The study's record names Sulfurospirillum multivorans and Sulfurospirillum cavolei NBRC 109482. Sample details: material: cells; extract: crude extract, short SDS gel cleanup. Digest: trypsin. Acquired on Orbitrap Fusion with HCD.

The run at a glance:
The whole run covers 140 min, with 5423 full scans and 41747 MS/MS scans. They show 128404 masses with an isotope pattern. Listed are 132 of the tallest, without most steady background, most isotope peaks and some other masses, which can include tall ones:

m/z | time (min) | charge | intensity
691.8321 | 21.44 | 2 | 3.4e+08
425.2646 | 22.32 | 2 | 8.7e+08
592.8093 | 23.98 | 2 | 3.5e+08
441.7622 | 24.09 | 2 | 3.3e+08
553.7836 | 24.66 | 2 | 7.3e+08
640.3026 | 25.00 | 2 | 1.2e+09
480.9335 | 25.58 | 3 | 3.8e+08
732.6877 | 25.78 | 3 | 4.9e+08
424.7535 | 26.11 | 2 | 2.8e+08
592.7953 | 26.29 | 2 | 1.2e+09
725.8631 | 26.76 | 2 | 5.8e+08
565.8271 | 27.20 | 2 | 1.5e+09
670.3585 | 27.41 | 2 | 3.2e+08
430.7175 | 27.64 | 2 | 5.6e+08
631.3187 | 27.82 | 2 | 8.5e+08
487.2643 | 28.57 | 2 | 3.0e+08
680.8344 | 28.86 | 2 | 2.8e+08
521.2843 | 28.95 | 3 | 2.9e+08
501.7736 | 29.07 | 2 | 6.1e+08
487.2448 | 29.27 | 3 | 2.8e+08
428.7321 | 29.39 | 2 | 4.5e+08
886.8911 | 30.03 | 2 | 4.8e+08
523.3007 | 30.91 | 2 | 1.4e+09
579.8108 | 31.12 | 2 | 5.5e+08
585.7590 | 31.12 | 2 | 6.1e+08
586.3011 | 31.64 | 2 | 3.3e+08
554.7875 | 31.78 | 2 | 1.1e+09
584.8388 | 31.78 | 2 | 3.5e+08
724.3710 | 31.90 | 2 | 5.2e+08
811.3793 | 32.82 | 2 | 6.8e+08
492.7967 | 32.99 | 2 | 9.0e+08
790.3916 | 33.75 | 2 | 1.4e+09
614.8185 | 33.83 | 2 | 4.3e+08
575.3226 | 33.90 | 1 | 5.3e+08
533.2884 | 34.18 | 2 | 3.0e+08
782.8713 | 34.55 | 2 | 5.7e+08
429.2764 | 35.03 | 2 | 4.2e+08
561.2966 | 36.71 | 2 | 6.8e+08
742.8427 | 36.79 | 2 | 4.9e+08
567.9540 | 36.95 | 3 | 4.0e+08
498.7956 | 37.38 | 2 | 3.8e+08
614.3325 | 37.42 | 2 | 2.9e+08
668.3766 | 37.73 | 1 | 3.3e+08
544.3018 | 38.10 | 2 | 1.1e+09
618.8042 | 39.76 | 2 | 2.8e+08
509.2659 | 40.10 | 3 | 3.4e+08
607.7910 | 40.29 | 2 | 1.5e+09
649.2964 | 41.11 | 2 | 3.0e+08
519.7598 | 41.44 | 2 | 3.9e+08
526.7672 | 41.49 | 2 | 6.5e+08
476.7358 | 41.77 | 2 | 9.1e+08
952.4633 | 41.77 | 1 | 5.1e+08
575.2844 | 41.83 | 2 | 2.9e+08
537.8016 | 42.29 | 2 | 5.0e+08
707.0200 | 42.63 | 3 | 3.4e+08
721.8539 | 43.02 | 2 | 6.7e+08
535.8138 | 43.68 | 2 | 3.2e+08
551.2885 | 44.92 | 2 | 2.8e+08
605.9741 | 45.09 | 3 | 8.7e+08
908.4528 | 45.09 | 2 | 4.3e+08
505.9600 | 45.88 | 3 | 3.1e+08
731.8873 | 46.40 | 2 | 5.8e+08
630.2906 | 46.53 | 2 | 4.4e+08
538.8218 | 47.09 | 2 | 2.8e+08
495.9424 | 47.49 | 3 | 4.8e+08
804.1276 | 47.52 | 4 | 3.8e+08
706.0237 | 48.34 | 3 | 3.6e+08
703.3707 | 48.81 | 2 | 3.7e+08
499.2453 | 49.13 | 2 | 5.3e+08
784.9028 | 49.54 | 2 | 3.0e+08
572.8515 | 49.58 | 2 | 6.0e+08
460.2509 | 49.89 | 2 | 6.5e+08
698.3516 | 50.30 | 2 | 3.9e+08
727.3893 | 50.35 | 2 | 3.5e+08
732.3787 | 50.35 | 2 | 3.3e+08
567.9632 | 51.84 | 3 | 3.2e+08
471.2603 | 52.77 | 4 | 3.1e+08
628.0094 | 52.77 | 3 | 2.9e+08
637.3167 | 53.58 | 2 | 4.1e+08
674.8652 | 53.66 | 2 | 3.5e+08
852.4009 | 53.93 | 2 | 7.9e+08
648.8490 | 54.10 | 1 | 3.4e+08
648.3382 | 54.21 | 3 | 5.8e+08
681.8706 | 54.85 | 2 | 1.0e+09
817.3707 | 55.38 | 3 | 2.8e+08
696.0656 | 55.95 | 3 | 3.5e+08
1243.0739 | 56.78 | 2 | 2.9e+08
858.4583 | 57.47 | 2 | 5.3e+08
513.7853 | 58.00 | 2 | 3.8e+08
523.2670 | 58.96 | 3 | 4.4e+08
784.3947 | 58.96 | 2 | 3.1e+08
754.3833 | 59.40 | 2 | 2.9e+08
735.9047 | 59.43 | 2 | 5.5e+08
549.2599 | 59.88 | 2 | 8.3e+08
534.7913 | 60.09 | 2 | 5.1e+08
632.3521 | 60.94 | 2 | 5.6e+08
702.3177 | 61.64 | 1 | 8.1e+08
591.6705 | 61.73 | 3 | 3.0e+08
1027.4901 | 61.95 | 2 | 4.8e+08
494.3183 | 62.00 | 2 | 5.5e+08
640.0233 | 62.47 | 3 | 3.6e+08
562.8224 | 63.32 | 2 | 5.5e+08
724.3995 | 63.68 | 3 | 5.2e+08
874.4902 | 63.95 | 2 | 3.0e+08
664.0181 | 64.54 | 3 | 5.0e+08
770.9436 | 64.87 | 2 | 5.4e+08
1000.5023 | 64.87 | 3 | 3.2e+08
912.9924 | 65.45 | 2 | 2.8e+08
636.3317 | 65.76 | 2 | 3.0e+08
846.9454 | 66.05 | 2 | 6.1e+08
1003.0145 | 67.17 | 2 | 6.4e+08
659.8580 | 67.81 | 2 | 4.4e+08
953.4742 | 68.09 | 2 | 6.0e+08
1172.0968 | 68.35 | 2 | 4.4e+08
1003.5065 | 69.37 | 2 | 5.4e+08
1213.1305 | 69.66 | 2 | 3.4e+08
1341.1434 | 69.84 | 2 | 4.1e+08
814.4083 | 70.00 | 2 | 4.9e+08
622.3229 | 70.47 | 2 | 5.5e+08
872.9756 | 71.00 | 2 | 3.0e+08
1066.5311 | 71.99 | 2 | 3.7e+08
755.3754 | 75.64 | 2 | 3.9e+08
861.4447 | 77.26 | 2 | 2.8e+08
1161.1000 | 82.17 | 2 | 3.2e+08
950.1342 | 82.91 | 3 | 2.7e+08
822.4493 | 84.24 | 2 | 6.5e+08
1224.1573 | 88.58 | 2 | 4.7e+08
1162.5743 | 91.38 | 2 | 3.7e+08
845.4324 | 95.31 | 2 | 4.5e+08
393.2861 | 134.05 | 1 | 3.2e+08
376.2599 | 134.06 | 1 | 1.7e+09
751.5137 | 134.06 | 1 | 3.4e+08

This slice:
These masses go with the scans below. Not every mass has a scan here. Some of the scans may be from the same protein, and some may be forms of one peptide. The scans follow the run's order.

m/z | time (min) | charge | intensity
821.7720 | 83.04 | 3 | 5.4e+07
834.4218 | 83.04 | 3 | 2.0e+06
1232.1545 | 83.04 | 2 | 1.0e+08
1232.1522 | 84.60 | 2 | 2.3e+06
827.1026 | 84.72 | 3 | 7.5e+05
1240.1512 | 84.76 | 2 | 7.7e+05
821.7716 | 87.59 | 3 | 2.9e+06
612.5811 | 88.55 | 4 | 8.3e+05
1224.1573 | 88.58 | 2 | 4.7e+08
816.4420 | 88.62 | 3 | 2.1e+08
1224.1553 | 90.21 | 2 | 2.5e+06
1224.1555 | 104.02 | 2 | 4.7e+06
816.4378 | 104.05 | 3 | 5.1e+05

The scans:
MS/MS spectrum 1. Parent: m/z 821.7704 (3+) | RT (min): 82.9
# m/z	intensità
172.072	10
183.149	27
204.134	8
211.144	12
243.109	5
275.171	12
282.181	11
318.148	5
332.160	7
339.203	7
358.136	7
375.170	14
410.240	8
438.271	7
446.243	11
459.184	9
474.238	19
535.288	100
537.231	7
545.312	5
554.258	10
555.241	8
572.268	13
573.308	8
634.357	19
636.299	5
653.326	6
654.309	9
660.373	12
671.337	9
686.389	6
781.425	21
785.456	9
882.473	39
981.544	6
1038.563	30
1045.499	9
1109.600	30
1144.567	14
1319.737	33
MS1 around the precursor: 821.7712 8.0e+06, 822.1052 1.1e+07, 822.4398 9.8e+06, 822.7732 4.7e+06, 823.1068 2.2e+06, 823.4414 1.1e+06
Rank 1: GNADTIVGGIM[+15.9949]VPIAGVTFVPYAGK
Certainty: 99%
Peak assignments: 172.072 b2; 183.149 int(PI-CO); 204.134 y2; 211.144 int(PI); 243.109 b3; 275.171 y3; 282.181 int(PIA); 318.148 int(GIM[+15.9949]); 332.160 int(PYA); 339.203 int(PIAG); 358.136 b4; 375.170 int(GGIM[+15.9949]); 438.271 int(PIAGV); 459.184 b5; 535.288 y5; 554.258 b6-H2O; 555.241 b6-NH3; 572.268 b6; 634.357 y6; 653.326 b7-H2O; 654.309 b7-NH3; 660.373 y13++; 671.337 b7; 781.425 y7; 882.473 y8; 981.544 y9; 1038.563 y10; 1045.499 b11; 1109.600 y11; 1144.567 b12; 1319.737 y13

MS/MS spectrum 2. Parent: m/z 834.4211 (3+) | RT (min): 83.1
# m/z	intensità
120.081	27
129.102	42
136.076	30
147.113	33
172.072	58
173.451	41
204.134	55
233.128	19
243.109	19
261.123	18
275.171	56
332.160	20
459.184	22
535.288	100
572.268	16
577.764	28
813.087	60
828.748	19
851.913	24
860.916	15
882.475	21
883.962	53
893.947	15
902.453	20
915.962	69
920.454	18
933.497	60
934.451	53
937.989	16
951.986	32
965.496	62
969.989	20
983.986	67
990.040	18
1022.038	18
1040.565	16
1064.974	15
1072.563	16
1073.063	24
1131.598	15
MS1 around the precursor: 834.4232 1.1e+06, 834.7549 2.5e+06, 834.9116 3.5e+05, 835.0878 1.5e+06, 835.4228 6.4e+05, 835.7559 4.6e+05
Rank 1: no reliable match

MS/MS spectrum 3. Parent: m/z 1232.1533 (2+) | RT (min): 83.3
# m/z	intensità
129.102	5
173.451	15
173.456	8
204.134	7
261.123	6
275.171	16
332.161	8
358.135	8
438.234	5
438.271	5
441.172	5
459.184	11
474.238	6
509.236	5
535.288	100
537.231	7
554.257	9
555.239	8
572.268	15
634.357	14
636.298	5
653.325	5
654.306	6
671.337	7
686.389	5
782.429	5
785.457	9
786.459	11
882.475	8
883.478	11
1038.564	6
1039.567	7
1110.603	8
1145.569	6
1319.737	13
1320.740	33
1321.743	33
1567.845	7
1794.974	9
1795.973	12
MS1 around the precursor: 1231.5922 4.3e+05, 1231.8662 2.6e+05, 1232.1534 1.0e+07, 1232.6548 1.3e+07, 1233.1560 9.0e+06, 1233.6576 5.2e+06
The same neutral mass as scan 1, in a different charge state and at about the same time. Shared peaks include that scan's b7, y2, y3, y5, y6, y8, y10 and y13.
Rank 1: GNADTIVGGIM[+15.9949]VPIAGVTFVPYAGK
Certainty: 99%
Peak assignments: 129.102 y1-H2O; 204.134 y2; 261.123 int(PY); 275.171 y3; 332.161 int(PYA); 358.135 b4; 438.234 y4; 438.271 int(PIAGV); 441.172 b5-H2O; 459.184 b5; 535.288 y5; 554.257 b6-H2O; 555.239 b6-NH3; 572.268 b6; 634.357 y6; 653.325 b7-H2O; 654.306 b7-NH3; 671.337 b7; 882.475 y8; 1038.564 y10; 1319.737 y13

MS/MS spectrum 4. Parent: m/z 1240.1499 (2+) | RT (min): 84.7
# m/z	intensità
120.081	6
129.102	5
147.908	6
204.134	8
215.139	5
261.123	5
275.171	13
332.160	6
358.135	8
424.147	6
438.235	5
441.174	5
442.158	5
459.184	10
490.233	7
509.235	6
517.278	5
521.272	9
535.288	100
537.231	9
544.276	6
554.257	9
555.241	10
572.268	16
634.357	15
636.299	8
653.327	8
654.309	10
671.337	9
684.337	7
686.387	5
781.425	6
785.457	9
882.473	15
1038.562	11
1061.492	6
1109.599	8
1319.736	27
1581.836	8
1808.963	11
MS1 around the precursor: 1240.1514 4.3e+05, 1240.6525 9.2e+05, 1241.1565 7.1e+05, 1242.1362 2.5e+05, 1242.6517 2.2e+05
Against scan 3, this peptide measures about 15.99 Da heavier. Recurring here: scan 3's y2, y3, y4, y5, y6, y8, y10 and y13.
Rank 1: GNADTIVGGIM[+31.9898]VPIAGVTFVPYAGK
Certainty: 90%
Peak assignments: 120.081 immonium F; 129.102 y1-H2O; 204.134 y2; 215.139 int(TI); 261.123 int(PY); 275.171 y3; 332.160 int(PYA); 358.135 b4; 438.235 y4; 441.174 b5-H2O; 442.158 b5-NH3; 459.184 b5; 535.288 y5; 544.276 a6; 554.257 b6-H2O; 555.241 b6-NH3; 572.268 b6; 634.357 y6; 653.327 b7-H2O; 654.309 b7-NH3; 671.337 b7; 781.425 y7; 882.473 y8; 1038.562 y10; 1061.492 b11; 1109.599 y11; 1319.736 y13; 1581.836 y15; 1808.963 y18

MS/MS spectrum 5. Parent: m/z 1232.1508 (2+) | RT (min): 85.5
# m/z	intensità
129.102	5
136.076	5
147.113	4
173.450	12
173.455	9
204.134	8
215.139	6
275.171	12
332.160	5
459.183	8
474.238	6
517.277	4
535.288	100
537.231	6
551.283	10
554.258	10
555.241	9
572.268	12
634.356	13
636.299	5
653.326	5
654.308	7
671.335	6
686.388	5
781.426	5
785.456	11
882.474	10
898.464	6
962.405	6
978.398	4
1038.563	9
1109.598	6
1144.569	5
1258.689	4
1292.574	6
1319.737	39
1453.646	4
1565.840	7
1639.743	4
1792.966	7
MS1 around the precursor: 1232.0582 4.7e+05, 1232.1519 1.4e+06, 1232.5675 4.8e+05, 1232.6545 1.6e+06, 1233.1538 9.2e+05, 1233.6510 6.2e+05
The same neutral mass as scan 1, at another charge, but 3 min later. The peaks in common include that scan's y3, y5, y6, y7, y8, y10, y11 and y13.
Rank 1: GNADTIVGGIM[+15.9949]VPIAGVTFVPYAGK
Certainty: 99%
Peak assignments: 129.102 y1-H2O; 136.076 immonium Y; 147.113 y1; 204.134 y2; 215.139 int(TI); 275.171 y3; 332.160 int(PYA); 459.183 b5; 535.288 y5; 554.258 b6-H2O; 555.241 b6-NH3; 572.268 b6; 634.356 y6; 653.326 b7-H2O; 654.308 b7-NH3; 671.335 b7; 781.426 y7; 882.474 y8; 898.464 b10; 1038.563 y10; 1109.598 y11; 1144.569 b12; 1319.737 y13; 1565.840 y15; 1792.966 y18

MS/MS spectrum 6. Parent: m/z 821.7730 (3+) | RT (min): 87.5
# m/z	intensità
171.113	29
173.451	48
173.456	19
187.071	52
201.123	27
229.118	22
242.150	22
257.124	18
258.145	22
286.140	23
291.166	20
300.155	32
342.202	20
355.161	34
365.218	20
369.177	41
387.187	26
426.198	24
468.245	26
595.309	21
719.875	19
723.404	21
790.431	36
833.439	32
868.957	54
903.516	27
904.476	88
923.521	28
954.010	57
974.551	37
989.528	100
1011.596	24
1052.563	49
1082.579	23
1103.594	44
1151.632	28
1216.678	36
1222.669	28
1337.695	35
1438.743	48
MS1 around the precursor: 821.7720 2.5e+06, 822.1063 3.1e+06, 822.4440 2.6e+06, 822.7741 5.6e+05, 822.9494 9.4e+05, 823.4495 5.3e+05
Rank 1: GNADTIVGGIM[+15.9949]VPIAGVTFVPYAGK
Certainty: 60%
Other possibilities: GEMQPGITLRDLVNAIPYYAIK with an M+1 precursor (10%)
Peak assignments for the first candidate: 258.145 y3-NH3; 1222.669 y12; 1337.695 b14-NH3
Further peaks fit a co-eluting peptide: AVDAALEAISEALVSGK (2+, m/z 822.45): 171.113 b2; 286.140 b3; 291.166 y3; 790.431 y8; 903.516 y9; 974.551 y10; 1103.594 y11; 1216.678 y12

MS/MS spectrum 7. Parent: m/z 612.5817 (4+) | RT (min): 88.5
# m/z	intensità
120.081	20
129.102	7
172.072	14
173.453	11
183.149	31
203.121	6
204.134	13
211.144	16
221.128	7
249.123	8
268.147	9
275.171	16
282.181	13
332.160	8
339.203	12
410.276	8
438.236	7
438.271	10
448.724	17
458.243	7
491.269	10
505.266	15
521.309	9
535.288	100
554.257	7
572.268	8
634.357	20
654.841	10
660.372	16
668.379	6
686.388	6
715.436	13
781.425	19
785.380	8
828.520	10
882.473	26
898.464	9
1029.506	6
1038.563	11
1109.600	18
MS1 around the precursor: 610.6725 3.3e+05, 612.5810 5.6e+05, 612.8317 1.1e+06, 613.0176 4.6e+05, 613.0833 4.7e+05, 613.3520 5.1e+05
Against scan 5, this peptide measures about 15.99 Da lighter. The peaks in common include that scan's y2, y3, y5, y6, y7, y8, y10 and y11.
Rank 1: GNADTIVGGIMVPIAGVTFVPYAGK
Certainty: 99%
Peak assignments: 120.081 immonium F; 129.102 y1-H2O; 172.072 b2; 183.149 int(PI-CO); 204.134 y2; 211.144 int(PI); 221.128 int(TF-CO); 249.123 int(TF); 268.147 y5++; 275.171 y3; 282.181 int(PIA); 332.160 int(PYA); 339.203 int(PIAG); 438.236 y4; 438.271 int(PIAGV); 535.288 y5; 554.257 b6-H2O; 572.268 b6; 634.357 y6; 660.372 y13++; 781.425 y7; 785.380 b9; 882.473 y8; 898.464 b10; 1029.506 b11; 1038.563 y10; 1109.600 y11

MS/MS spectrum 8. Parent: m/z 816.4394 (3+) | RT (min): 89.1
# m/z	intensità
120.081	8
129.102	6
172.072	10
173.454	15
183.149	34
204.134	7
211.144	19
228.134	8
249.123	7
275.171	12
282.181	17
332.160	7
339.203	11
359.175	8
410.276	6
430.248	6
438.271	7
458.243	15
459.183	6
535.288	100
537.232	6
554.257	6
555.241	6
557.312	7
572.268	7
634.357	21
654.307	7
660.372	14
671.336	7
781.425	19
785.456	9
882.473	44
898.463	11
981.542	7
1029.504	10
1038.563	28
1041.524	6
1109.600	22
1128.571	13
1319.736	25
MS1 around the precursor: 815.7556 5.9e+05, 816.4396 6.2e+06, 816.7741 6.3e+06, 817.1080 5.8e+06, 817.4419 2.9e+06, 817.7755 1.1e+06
The same neutral mass as scan 7, in a different charge state. Shared peaks include that scan's y3, y5, y6, y7, y8, y10, y11 and y13++.
Rank 1: GNADTIVGGIMVPIAGVTFVPYAGK
Certainty: 99%
Peak assignments: 120.081 immonium F; 129.102 y1-H2O; 172.072 b2; 183.149 int(PI-CO); 204.134 y2; 211.144 int(PI); 228.134 int(GGI); 249.123 int(TF); 275.171 y3; 282.181 int(PIA); 332.160 int(PYA); 339.203 int(PIAG); 359.175 int(GGIM); 438.271 int(PIAGV); 459.183 b5; 535.288 y5; 554.257 b6-H2O; 555.241 b6-NH3; 572.268 b6; 634.357 y6; 654.307 b7-NH3; 660.372 y13++; 671.336 b7; 781.425 y7; 882.473 y8; 898.463 b10; 981.542 y9; 1029.504 b11; 1038.563 y10; 1109.600 y11; 1128.571 b12; 1319.736 y13

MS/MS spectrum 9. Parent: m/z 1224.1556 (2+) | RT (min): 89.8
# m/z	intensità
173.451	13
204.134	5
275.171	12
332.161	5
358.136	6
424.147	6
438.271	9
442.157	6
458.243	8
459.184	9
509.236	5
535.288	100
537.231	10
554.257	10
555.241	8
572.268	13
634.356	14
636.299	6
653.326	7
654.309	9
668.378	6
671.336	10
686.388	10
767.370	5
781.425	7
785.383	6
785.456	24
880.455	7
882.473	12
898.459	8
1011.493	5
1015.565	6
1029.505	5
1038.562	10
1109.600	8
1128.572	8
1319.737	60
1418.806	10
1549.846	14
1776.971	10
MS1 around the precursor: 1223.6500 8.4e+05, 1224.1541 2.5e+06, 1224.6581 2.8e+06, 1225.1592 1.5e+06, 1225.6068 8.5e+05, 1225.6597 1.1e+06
Same neutral mass as scan 8, at another charge. Shared peaks include that scan's y3, y5, y6, y7, y8, y10, y11 and y13.
Rank 1: GNADTIVGGIMVPIAGVTFVPYAGK
Certainty: 99%
Peak assignments: 204.134 y2; 275.171 y3; 332.161 int(PYA); 358.136 b4; 438.271 int(PIAGV); 442.157 b5-NH3; 459.184 b5; 535.288 y5; 554.257 b6-H2O; 555.241 b6-NH3; 572.268 b6; 634.356 y6; 653.326 b7-H2O; 654.309 b7-NH3; 671.336 b7; 767.370 b9-H2O; 781.425 y7; 785.383 b9; 880.455 b10-H2O; 882.473 y8; 898.459 b10; 1011.493 b11-H2O; 1029.505 b11; 1038.562 y10; 1109.600 y11; 1128.572 b12; 1319.737 y13; 1418.806 y14; 1549.846 y15; 1776.971 y18

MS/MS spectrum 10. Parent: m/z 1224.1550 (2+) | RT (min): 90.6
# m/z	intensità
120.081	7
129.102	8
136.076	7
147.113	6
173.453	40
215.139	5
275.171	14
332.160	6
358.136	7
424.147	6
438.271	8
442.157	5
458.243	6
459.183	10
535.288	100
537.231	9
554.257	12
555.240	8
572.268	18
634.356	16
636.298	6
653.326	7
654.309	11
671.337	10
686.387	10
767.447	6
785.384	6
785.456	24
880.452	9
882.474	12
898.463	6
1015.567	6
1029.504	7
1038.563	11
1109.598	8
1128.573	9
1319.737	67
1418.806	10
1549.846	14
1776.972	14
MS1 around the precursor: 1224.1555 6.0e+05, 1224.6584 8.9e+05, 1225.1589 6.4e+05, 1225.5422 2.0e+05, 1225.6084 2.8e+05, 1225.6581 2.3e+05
The same neutral mass as scan 8, at another charge. Shared peaks include that scan's b12, y3, y5, y6, y8, y10, y11 and y13.
Rank 1: GNADTIVGGIMVPIAGVTFVPYAGK
Certainty: 99%
Peak assignments: 120.081 immonium F; 129.102 y1-H2O; 136.076 immonium Y; 147.113 y1; 215.139 int(TI); 275.171 y3; 332.160 int(PYA); 358.136 b4; 438.271 int(PIAGV); 442.157 b5-NH3; 459.183 b5; 535.288 y5; 554.257 b6-H2O; 555.240 b6-NH3; 572.268 b6; 634.356 y6; 653.326 b7-H2O; 654.309 b7-NH3; 671.337 b7; 785.384 b9; 880.452 b10-H2O; 882.474 y8; 898.463 b10; 1029.504 b11; 1038.563 y10; 1109.598 y11; 1128.573 b12; 1319.737 y13; 1418.806 y14; 1549.846 y15; 1776.972 y18

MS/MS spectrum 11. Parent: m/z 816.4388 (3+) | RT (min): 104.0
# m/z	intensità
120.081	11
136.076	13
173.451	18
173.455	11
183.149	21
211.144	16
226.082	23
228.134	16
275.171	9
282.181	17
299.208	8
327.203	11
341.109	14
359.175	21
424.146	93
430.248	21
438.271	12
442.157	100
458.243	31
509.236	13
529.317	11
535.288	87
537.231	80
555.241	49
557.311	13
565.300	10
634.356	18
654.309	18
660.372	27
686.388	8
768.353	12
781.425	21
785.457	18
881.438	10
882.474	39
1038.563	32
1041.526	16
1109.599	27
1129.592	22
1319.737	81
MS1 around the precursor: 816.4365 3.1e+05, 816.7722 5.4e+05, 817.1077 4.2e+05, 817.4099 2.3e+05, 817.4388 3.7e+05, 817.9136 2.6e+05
Same neutral mass as scan 10, at another charge, but 13 min later. Shared peaks include that scan's y3, y5, y6, y8, y10, y11 and y13.
Rank 1: GNADTIVGGIMVPIAGVTFVPYAGK
Certainty: 85%
Peak assignments: 120.081 immonium F; 136.076 immonium Y; 183.149 int(PI-CO); 211.144 int(PI); 226.082 b3-NH3; 228.134 int(GGI); 275.171 y3; 282.181 int(PIA); 327.203 int(IVGG); 341.109 b4-NH3; 359.175 int(GGIM); 438.271 int(PIAGV); 442.157 b5-NH3; 535.288 y5; 555.241 b6-NH3; 634.356 y6; 654.309 b7-NH3; 660.372 y13++; 768.353 b9-NH3; 781.425 y7; 881.438 b10-NH3; 882.474 y8; 1038.563 y10; 1109.599 y11; 1319.737 y13

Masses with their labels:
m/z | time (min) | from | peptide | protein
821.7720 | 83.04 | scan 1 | GNADTIVGGIM[+15.9949]VPIAGVTFVPYAGK | Porin (A0AA86DZD5)
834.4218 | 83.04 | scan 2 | unlabelled | -
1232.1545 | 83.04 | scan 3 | GNADTIVGGIM[+15.9949]VPIAGVTFVPYAGK | Porin (A0AA86DZD5)
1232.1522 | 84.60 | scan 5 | GNADTIVGGIM[+15.9949]VPIAGVTFVPYAGK | Porin (A0AA86DZD5)
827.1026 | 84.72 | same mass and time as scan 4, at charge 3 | GNADTIVGGIM[+31.9898]VPIAGVTFVPYAGK | Porin (A0AA86DZD5)
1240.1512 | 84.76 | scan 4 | GNADTIVGGIM[+31.9898]VPIAGVTFVPYAGK | Porin (A0AA86DZD5)
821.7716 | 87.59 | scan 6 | GNADTIVGGIM[+15.9949]VPIAGVTFVPYAGK (uncertain) | Porin (A0AA86DZD5), if the peptide is right
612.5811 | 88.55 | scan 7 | GNADTIVGGIMVPIAGVTFVPYAGK | Porin (A0AA86DZD5)
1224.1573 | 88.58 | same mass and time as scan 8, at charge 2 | GNADTIVGGIMVPIAGVTFVPYAGK | Porin (A0AA86DZD5)
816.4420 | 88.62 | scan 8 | GNADTIVGGIMVPIAGVTFVPYAGK | Porin (A0AA86DZD5)
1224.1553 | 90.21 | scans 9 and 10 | GNADTIVGGIMVPIAGVTFVPYAGK | Porin (A0AA86DZD5)
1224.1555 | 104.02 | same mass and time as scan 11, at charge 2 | GNADTIVGGIMVPIAGVTFVPYAGK | Porin (A0AA86DZD5)
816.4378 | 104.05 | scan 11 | GNADTIVGGIMVPIAGVTFVPYAGK | Porin (A0AA86DZD5)